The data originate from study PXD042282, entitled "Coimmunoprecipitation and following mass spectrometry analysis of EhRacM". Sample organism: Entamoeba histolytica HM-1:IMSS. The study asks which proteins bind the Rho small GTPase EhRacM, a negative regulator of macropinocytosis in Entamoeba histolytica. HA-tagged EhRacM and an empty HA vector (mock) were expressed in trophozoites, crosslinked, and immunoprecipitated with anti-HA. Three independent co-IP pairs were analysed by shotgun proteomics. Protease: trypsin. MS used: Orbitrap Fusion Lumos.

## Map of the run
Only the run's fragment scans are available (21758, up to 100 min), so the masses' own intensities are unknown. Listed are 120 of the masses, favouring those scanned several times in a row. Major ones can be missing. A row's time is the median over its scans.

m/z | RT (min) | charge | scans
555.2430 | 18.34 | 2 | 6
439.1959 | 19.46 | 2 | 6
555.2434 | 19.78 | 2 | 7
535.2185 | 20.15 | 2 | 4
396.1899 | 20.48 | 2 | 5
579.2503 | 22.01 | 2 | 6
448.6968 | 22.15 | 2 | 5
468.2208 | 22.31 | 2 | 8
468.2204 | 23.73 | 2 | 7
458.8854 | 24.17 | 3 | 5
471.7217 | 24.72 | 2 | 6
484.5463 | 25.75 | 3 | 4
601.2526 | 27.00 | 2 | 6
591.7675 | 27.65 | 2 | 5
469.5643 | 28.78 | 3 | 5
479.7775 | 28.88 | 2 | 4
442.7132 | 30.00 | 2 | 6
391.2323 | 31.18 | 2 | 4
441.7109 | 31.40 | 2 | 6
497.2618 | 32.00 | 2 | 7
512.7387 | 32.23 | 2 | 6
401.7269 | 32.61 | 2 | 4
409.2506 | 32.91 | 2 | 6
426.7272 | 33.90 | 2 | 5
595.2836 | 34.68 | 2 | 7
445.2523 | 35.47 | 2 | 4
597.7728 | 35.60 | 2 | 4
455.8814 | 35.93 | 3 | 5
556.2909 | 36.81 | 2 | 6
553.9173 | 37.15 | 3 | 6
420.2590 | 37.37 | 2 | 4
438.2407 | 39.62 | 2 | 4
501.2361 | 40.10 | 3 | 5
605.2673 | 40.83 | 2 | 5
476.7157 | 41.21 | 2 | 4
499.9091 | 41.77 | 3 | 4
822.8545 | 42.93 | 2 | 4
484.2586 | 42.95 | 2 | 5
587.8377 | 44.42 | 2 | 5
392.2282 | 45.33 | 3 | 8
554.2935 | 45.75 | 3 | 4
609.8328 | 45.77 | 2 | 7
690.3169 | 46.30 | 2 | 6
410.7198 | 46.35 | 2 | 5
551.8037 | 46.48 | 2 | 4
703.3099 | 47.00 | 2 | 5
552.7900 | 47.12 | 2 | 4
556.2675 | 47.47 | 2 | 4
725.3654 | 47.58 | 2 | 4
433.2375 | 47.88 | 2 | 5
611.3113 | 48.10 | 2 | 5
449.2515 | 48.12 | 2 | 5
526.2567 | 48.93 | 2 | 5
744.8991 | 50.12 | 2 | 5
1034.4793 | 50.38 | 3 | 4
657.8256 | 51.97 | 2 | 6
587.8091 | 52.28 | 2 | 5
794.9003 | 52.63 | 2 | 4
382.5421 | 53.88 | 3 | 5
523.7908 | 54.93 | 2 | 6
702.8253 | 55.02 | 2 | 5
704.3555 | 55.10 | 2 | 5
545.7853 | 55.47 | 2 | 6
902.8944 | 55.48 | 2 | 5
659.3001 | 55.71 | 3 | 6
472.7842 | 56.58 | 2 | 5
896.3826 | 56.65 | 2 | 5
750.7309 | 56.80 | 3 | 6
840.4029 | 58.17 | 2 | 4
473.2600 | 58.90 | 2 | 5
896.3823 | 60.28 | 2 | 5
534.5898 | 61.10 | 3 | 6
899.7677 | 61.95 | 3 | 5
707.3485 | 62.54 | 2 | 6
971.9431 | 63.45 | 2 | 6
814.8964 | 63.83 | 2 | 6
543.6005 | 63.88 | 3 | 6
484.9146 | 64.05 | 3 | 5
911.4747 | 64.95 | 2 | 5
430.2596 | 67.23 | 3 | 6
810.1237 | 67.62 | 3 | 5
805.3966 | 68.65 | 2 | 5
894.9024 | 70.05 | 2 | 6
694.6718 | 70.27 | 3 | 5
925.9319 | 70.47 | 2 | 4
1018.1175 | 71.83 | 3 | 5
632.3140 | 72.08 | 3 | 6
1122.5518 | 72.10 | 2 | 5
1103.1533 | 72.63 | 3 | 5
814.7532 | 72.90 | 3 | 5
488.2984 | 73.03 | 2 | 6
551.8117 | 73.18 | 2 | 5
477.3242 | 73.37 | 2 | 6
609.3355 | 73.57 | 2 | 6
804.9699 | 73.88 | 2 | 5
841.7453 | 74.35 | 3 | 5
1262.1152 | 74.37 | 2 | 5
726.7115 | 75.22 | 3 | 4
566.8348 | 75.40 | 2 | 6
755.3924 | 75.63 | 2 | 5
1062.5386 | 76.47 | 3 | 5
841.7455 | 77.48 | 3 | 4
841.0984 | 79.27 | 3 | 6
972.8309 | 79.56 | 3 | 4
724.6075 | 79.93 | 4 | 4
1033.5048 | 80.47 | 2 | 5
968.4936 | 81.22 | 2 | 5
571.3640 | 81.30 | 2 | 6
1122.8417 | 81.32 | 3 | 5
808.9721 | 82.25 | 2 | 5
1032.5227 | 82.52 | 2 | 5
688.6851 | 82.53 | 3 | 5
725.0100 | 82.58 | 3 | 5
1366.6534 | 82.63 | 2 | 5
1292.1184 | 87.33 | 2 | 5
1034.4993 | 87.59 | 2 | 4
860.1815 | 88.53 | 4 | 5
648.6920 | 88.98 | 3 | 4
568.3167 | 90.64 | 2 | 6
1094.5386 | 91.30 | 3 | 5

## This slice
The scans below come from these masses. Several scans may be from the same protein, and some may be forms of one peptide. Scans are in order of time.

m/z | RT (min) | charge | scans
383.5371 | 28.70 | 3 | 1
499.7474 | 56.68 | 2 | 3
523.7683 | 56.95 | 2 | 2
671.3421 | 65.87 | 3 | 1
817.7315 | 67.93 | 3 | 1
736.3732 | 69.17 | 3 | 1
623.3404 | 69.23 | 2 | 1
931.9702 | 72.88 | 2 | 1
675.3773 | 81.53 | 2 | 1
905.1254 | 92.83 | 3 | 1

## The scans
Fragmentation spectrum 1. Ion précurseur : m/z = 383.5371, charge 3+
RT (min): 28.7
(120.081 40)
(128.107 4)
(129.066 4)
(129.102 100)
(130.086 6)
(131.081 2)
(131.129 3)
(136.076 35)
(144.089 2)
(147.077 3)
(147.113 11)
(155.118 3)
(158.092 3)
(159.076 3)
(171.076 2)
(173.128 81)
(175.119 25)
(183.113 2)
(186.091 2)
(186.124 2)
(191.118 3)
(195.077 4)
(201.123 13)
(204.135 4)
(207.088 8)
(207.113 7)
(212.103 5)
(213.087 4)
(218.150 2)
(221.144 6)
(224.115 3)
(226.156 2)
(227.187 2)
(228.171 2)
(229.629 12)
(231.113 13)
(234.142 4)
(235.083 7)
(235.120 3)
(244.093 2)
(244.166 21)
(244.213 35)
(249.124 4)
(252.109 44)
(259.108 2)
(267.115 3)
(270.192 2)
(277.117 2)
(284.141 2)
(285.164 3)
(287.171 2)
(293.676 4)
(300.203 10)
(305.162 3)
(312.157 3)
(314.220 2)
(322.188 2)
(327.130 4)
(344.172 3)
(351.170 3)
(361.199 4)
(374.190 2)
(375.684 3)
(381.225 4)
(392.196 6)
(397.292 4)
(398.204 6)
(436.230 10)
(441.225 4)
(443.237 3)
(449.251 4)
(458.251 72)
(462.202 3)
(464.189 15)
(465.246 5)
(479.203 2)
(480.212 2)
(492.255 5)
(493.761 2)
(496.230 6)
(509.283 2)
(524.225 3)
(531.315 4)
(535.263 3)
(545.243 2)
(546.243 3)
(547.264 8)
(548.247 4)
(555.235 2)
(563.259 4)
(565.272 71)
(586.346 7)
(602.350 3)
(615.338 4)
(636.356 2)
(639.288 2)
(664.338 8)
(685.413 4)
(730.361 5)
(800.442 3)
Fragment assignments:
y1-NH3: 158.09
y1: 175.12
a2: 224.12
y3 2+: 229.63
b2-NH3: 235.08
b2: 252.11
y4-NH3 2+: 285.16
y4 2+: 293.68
int PDV: 312.16
int NPD: 327.13
y2-NH3: 344.17
y2: 361.20
y3-NH3: 441.23
y7 2+: 449.25
y3: 458.25
b4: 464.19
a5: 535.26
b5-H2O: 545.24
b5: 563.26
y4: 586.35
y5: 685.41
y6: 800.44
Likeliest peptide: HNPDVKPWR, probability 99%

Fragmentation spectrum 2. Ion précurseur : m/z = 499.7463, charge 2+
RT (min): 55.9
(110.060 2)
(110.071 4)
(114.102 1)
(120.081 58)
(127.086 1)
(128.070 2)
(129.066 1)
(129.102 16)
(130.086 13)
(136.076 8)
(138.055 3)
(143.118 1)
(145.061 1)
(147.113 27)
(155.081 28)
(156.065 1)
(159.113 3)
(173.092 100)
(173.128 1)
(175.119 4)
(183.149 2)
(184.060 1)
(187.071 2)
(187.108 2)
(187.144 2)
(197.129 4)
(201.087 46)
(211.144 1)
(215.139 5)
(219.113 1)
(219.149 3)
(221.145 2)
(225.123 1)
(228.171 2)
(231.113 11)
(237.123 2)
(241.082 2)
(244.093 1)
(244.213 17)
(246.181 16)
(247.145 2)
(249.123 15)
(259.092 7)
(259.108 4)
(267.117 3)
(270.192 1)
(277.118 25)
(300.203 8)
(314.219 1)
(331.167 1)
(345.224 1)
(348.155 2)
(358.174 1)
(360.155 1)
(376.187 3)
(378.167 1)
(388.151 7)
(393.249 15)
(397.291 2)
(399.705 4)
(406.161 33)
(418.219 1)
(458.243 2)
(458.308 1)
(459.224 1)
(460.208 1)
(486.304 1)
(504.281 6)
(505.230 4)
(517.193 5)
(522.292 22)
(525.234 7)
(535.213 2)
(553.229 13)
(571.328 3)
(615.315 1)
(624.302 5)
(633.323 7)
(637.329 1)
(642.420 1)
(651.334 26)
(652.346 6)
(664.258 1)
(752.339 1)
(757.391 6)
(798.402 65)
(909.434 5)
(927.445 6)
Fragment assignments:
immonium F: 120.08
y1-H2O: 129.10
y1-NH3: 130.09
y1: 147.11
a2: 173.09
b2: 201.09
int FV-CO: 219.15
y2-H2O: 228.17
int EE-H2O: 241.08
y2: 246.18
int FV: 247.15
int EF-CO: 249.12
int EE: 259.09
int EF-H2O: 259.11
int EF: 277.12
b3: 348.16
int EFV-H2O: 358.17
int EFV: 376.19
int EFE-H2O: 388.15
y3: 393.25
y6 2+: 399.71
int EFE: 406.16
y4-H2O: 504.28
int EEFV: 505.23
y4: 522.29
int FEEF: 553.23
y5-H2O: 633.32
y5: 651.33
y6: 798.40
y7-H2O: 909.43
y7: 927.45
Likeliest peptide: AEFEEFVK, probability 99%

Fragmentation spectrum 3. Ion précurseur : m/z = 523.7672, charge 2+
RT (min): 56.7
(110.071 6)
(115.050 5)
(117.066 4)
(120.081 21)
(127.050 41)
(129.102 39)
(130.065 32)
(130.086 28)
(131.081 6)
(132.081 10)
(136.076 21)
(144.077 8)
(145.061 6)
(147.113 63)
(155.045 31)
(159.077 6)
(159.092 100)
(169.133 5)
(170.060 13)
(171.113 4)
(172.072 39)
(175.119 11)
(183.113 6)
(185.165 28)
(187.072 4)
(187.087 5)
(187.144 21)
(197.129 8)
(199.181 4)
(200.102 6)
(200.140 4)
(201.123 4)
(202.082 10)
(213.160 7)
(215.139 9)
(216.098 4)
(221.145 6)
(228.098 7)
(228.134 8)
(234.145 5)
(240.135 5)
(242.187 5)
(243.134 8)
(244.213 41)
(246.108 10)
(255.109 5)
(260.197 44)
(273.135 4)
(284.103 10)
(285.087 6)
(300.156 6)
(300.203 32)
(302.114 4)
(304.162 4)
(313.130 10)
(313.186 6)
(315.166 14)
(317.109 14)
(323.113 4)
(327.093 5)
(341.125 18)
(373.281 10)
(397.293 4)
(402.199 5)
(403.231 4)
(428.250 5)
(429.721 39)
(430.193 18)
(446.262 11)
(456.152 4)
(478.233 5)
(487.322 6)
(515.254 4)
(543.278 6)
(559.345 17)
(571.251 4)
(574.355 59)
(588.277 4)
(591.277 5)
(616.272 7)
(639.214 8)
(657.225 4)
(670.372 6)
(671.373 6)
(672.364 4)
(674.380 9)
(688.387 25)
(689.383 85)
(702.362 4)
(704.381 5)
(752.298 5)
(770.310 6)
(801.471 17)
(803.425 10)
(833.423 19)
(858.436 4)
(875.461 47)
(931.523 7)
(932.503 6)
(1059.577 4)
Fragment assignments:
y1-H2O: 129.10
y1-NH3: 130.09
a2: 144.08
y1: 147.11
b2-NH3: 155.05
immonium W: 159.09
b2: 172.07
int NL-CO: 200.14
int SN: 202.08
int NL: 228.13
y2-H2O: 242.19
y2: 260.20
int WD: 302.11
int SNL: 315.17
int DSN: 317.11
b3-NH3: 341.13
y3: 373.28
int SNLL: 428.25
y7-NH3 2+: 429.72
int DSNL: 430.19
b4-NH3: 456.15
y4: 487.32
precursor-NH3 2+: 515.25
y5: 574.36
b6-NH3: 657.23
y6-H2O: 671.37
y6: 689.38
b7-NH3: 770.31
y7-NH3: 858.44
y7: 875.46
Likeliest peptide: GNWDSNLLK, probability 99%
Looks chimeric with: SGTLEIGELK, 2+, precursor 523.79. Ions: b2 145.06, b3 246.11, y4 446.26, y5 559.35, y6 688.39, y7 801.47

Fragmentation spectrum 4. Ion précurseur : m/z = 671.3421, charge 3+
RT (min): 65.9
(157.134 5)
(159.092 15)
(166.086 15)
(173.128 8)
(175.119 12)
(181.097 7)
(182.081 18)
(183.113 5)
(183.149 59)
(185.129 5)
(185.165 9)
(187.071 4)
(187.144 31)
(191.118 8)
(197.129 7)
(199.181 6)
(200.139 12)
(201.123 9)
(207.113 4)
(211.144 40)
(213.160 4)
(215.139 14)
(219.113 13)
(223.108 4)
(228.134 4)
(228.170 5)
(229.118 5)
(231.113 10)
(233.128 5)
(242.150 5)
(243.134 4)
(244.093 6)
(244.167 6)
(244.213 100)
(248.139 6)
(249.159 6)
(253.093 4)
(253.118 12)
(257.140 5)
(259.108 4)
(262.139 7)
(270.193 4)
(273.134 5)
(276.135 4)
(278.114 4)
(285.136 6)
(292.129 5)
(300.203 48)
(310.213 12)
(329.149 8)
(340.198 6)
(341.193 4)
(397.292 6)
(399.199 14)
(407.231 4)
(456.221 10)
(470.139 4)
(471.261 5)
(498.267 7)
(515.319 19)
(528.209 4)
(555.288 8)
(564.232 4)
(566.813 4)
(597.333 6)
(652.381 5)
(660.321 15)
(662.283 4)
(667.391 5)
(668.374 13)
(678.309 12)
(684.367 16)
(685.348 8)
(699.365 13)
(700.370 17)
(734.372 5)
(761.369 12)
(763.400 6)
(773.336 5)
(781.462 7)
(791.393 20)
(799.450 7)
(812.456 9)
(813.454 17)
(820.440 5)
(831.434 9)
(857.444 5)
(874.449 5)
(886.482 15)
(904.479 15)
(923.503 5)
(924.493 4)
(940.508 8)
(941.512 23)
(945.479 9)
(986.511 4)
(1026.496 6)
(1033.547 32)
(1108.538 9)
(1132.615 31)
Fragment assignments:
b2-NH3: 211.14
b2: 228.17
y2: 262.14
y3: 399.20
y4: 498.27
y5: 597.33
b6: 678.31
y6: 684.37
a7: 763.40
b7: 791.39
y7: 831.43
b8: 904.48
y8: 945.48
y9: 1108.54
Likeliest peptide: KVGDDYILYNFSVVHDK, probability 99%

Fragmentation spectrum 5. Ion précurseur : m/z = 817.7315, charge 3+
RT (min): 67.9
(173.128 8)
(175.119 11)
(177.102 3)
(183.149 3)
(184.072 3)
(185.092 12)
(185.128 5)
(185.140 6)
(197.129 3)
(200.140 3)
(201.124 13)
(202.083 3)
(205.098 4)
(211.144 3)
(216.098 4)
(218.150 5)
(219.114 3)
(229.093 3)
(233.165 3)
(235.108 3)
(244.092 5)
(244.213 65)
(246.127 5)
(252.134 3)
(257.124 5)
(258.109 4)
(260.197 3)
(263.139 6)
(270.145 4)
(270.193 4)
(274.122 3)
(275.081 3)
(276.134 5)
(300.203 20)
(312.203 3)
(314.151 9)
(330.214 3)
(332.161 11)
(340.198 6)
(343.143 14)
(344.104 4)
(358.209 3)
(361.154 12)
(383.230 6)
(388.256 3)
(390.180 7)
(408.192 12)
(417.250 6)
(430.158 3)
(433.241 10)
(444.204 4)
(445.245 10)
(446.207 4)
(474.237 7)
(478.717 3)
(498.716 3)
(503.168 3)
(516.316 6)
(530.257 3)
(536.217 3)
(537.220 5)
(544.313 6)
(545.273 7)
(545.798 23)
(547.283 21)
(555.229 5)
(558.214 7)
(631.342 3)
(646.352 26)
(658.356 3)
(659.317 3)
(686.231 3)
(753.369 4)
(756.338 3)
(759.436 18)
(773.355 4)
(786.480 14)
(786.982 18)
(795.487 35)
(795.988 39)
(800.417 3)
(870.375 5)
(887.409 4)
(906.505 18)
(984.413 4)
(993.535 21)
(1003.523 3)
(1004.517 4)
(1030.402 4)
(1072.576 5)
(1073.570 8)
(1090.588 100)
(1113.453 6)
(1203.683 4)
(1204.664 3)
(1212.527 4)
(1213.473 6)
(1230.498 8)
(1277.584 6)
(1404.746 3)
Fragment assignments:
a2: 173.13
int LP-CO: 183.15
int NS-H2O: 184.07
int PS: 185.09
int IA: 185.13
y2-H2O: 200.14
b2: 201.12
int NS: 202.08
int LP: 211.14
int SQ: 216.10
y2: 218.15
int NN: 229.09
int SF: 235.11
int C[+57.0215]I-CO: 246.13
int C[+57.0215]I: 274.12
int NC[+57.0215]: 275.08
int PSF-H2O: 314.15
int PSF: 332.16
b3-H2O: 343.14
b3: 361.15
y4: 433.24
y8-NH3 2+: 445.25
int TC[+57.0215]IA: 446.21
b4: 474.24
int NNNC[+57.0215]: 503.17
y5-NH3: 530.26
int PSFLV: 544.31
b5: 545.27
y10 2+: 545.80
y5: 547.28
y6: 646.35
int PSFLVN: 658.36
b6: 659.32
b7-NH3: 756.34
y7: 759.44
b7: 773.36
b8-NH3: 870.38
b8: 887.41
y8: 906.51
y9: 993.54
b9-NH3: 1030.40
y10-H2O: 1072.58
y10-NH3: 1073.57
y10: 1090.59
y11: 1203.68
b12-H2O: 1230.50
y14: 1404.75
Likeliest peptide: VTC[+57.0215]IANNNC[+57.0215]GGSLPSFLVNSQAK, probability 99%

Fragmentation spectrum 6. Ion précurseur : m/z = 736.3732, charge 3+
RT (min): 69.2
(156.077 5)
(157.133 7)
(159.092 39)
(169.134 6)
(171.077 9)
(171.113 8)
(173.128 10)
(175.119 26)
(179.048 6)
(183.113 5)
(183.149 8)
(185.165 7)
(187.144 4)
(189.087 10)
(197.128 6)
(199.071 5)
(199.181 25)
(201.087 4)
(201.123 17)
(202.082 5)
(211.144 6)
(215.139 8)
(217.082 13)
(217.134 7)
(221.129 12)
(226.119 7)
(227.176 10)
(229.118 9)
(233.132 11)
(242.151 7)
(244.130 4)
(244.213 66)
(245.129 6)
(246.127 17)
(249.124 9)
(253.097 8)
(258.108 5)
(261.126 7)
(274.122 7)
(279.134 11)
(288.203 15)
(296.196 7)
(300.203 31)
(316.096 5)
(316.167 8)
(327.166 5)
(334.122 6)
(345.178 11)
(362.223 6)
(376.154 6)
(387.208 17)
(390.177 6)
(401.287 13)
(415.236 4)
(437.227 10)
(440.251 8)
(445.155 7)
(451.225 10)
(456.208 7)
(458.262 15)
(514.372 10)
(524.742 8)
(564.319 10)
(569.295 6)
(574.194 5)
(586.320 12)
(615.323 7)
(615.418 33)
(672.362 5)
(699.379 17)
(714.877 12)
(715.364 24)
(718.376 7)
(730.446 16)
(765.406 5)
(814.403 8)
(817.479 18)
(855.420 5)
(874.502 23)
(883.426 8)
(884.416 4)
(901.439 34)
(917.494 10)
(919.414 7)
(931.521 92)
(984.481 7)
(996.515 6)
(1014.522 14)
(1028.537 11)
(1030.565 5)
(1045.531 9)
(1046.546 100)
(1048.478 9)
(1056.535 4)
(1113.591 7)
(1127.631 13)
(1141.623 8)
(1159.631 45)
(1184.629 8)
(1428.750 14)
Fragment assignments:
immonium W: 159.09
y1: 175.12
int TL-CO: 187.14
a2: 189.09
int TL-H2O: 197.13
b2-H2O: 199.07
int LI-CO: 199.18
int ID-CO: 201.12
int GGS: 202.08
int TL: 215.14
b2: 217.08
int LI: 227.18
int ID: 229.12
int M[+15.9949]I-CO: 233.13
int IQ: 242.15
int DK: 244.13
int QE: 258.11
int M[+15.9949]I: 261.13
y2: 288.20
b3-H2O: 327.17
int WM[+15.9949]: 334.12
b3: 345.18
int M[+15.9949]ID: 376.15
y3: 401.29
b4-H2O: 440.25
b7 2+: 451.23
b4: 458.26
y4: 514.37
b8 2+: 524.74
b5-NH3: 569.30
b5: 586.32
y5: 615.42
b6: 715.36
y6: 730.45
y7: 817.48
y8: 874.50
b7-H2O: 883.43
b7-NH3: 884.42
b7: 901.44
y9: 931.52
b8-CH4SO: 984.48
y10-H2O: 1028.54
y10: 1046.55
b8: 1048.48
y11-H2O: 1141.62
y11: 1159.63
y13-CH4SO: 1428.75
Likeliest peptide: TDKIQEWM[+15.9949]IDGGSDTLILR, probability 99%

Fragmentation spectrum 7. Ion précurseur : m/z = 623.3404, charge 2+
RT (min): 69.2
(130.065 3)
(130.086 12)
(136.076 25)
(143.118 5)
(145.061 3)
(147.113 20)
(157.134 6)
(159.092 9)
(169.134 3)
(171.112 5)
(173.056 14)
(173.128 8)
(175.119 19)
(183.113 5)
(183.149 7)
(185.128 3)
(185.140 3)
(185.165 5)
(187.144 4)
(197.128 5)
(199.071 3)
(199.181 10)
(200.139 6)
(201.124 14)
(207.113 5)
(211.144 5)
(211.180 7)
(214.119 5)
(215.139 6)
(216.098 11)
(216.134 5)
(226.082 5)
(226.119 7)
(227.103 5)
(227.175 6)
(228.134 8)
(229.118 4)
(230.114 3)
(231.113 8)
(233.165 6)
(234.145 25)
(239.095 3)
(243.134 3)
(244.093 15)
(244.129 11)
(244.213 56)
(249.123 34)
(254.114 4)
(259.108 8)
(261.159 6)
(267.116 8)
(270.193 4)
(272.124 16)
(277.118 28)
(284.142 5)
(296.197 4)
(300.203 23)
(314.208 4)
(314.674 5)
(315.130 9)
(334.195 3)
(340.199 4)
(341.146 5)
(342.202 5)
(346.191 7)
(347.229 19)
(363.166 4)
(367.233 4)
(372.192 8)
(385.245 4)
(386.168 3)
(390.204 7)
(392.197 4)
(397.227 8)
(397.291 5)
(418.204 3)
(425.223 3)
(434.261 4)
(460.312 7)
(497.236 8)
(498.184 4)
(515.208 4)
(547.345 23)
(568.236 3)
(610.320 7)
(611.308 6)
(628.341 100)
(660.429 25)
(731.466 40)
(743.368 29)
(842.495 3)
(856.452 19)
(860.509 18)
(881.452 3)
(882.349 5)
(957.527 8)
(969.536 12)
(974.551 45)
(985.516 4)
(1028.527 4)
Fragment assignments:
y1-NH3: 130.09
a2: 145.06
y1: 147.11
b2: 173.06
y2-H2O: 216.13
y2: 234.15
a3: 244.13
b3-H2O: 254.11
b3: 272.12
int LSI-H2O: 296.20
int LSI: 314.21
int NEA: 315.13
y3: 347.23
int ALSI: 385.25
b4: 386.17
y4: 460.31
b5-NH3: 498.18
b5: 515.21
y5: 547.35
b6-H2O: 568.24
y6: 660.43
y7: 731.47
y8-H2O: 842.50
y8: 860.51
y9-NH3: 957.53
y9: 974.55
Likeliest peptide: DGVNEALSIISK, probability 99%

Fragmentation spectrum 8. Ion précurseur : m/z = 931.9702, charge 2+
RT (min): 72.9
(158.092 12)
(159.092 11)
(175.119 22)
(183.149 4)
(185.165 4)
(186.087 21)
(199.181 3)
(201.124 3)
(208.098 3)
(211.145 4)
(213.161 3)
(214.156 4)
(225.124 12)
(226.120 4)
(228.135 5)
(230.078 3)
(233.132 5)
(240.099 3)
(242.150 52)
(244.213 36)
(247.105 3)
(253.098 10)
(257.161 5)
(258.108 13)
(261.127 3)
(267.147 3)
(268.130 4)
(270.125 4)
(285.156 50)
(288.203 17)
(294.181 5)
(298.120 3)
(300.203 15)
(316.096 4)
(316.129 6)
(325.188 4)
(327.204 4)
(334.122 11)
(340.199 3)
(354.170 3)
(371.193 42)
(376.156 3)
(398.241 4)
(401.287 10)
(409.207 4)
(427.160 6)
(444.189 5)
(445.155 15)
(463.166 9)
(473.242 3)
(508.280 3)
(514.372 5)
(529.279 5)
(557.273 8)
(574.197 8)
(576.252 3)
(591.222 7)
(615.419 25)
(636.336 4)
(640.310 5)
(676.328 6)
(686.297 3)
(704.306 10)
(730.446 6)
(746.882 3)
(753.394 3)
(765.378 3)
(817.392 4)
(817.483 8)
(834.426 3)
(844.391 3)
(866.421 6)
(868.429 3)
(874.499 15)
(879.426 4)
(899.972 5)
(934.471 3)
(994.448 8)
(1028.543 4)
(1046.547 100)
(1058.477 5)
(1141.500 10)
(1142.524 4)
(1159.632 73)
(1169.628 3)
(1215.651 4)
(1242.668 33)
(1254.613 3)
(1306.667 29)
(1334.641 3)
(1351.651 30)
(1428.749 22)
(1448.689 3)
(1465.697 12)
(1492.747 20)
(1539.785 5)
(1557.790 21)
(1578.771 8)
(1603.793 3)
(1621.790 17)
Compared with scan 6, the neutral mass is about 344.17 Da lighter. Recurring here: scan 6's y3, y4, y5, y6, y7, y8, y10 and y11. Moved by the same mass: that scan's b5 to 242.15 (b2 here), b6 to 371.19 (b3 here), b7 to 557.27 (b4 here), b8 to 704.31 (b5 here).
Fragment assignments:
y1-NH3: 158.09
immonium W: 159.09
y1: 175.12
a2: 214.16
b2-NH3: 225.12
int DGG: 230.08
int M[+15.9949]I-CO: 233.13
int QE-H2O: 240.10
b2: 242.15
int QE: 258.11
int M[+15.9949]I: 261.13
y2: 288.20
int EW-H2O: 298.12
int EW: 316.13
int WM[+15.9949]: 334.12
b3-NH3: 354.17
b3: 371.19
int M[+15.9949]ID: 376.16
y3: 401.29
int QEW: 444.19
int EWM[+15.9949]-H2O: 445.16
int EWM[+15.9949]: 463.17
y4: 514.37
a4: 529.28
b4: 557.27
int EWM[+15.9949]I: 576.25
int QEWM[+15.9949]: 591.22
y5: 615.42
b5-CH4SO: 640.31
b5-H2O: 686.30
b5: 704.31
y6: 730.45
y13 2+: 746.88
b6-CH4SO: 753.39
b6: 817.39
y7: 817.48
y15-H2O 2+: 866.42
y8: 874.50
precursor-CH4SO 2+: 899.97
y10-H2O: 1028.54
y10: 1046.55
y11: 1159.63
y12-CH4SO: 1242.67
y12: 1306.67
y13-CH4SO: 1428.75
y13: 1492.75
y14-CH4SO: 1557.79
y14-H2O: 1603.79
y14: 1621.79
Likeliest peptide: IQEWM[+15.9949]IDGGSDTLILR, probability 99%

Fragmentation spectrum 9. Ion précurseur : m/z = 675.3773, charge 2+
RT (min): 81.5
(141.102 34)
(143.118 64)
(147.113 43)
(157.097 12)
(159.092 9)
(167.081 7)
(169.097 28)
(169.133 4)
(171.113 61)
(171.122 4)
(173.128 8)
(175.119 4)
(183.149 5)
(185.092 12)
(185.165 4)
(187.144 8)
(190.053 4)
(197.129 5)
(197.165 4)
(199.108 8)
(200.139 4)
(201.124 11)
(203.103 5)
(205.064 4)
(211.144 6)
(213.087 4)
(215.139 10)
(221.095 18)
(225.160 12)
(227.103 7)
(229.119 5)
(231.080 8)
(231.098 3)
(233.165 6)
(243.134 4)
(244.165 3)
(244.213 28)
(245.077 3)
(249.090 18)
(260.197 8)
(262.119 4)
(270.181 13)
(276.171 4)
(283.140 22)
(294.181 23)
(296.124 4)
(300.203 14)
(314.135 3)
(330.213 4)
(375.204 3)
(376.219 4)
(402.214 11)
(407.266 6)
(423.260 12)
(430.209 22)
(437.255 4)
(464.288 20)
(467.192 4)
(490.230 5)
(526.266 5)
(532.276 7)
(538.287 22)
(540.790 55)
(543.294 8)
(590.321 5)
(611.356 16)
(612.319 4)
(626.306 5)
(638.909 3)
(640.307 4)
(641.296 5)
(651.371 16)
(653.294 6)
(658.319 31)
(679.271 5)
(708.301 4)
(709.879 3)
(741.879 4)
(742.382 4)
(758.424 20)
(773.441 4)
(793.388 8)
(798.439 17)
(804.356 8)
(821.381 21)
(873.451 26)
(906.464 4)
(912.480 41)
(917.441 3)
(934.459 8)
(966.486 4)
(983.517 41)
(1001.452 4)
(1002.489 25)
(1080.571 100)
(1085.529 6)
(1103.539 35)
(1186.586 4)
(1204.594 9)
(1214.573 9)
Fragment assignments:
a2: 143.12
y1: 147.11
b2: 171.11
y2: 260.20
b3: 270.18
int PAN: 283.14
int NFI: 375.20
y3: 423.26
int PANF: 430.21
int NFID: 490.23
y9-NH3 2+: 532.28
y4: 538.29
y9 2+: 540.79
int PANFI: 543.29
y10 2+: 590.32
y5: 651.37
int PANFID: 658.32
y6: 798.44
y7: 912.48
y8-NH3: 966.49
y8: 983.52
y9: 1080.57
Likeliest peptide: GLVPANFIDYIK, probability 99%
Looks chimeric with: M[+15.9949]TTEDFFGLFK, 2+, precursor 676.32. Ions: b2 249.09, y2 294.18, y3 407.27, y4 464.29, y5 611.36, y6 758.42, y7 873.45, y8 1002.49, y9 1103.54, y10 1204.59

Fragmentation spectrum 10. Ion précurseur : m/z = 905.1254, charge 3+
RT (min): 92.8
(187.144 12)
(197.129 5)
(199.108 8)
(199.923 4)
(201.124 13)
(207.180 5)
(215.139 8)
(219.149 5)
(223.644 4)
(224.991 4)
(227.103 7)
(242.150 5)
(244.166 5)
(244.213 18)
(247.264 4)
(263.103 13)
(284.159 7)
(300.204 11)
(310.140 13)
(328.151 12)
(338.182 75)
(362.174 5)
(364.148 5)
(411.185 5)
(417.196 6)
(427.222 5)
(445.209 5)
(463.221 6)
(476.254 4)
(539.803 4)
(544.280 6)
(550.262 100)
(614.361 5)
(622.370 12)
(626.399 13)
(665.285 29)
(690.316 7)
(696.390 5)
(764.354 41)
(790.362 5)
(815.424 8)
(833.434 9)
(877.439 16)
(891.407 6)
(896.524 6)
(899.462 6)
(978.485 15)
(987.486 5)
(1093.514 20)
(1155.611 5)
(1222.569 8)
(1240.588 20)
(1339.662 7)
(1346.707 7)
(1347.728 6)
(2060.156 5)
Fragment assignments:
a2: 187.14
b2-H2O: 197.13
int TP: 199.11
int SI: 201.12
b2: 215.14
int PE: 227.10
int DF: 263.10
b3-H2O: 284.16
int TPE-H2O: 310.14
int TPE: 328.15
y2: 338.18
int FDT: 364.15
int TSID: 417.20
int SIDF: 463.22
y4: 550.26
y5: 665.29
y6: 764.35
b8-H2O: 815.42
b8: 833.43
y7: 877.44
precursor-NH3 3+: 899.46
y8: 978.49
y9: 1093.51
y10-H2O: 1222.57
y10: 1240.59
y11: 1339.66
Likeliest peptide: LTSIDFVGITPETVFDTLVDPDYR, probability 90%

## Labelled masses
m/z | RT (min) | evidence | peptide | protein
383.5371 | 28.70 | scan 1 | HNPDVKPWR | START domain containing protein (C4M3J8)
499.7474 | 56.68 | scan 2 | AEFEEFVK | START domain containing protein (C4M3J8)
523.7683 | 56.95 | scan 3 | GNWDSNLLK | START domain containing protein (C4M3J8)
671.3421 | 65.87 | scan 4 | KVGDDYILYNFSVVHDK | START domain containing protein (C4M3J8)
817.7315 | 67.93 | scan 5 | VTC[+57.0215]IANNNC[+57.0215]GGSLPSFLVNSQAK | START domain containing protein (C4M3J8)
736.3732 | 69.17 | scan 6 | TDKIQEWM[+15.9949]IDGGSDTLILR | START domain containing protein (C4M3J8)
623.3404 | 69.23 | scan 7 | DGVNEALSIISK | SH3 domain-containing protein (C4M654)
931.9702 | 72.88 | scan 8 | IQEWM[+15.9949]IDGGSDTLILR | START domain containing protein (C4M3J8)
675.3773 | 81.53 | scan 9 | GLVPANFIDYIK | SH3 domain-containing protein (C4M654)
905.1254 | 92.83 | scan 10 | LTSIDFVGITPETVFDTLVDPDYR | START domain containing protein (C4M3J8)

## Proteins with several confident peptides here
- Scans 1, 2, 3, 4, 5, 6, 8 and 10: 8 peptides of START domain containing protein (EHI_109680, C4M3J8). These scans cover residues 12-19, 33-84, 120-136, 164-186 and 210-218 of its 225 residues.
- Scans 7 and 9: 2 peptides of SH3 domain-containing protein (EHI_180030, C4M654). These scans cover residues 213-224 and 529-540 of its 540 residues.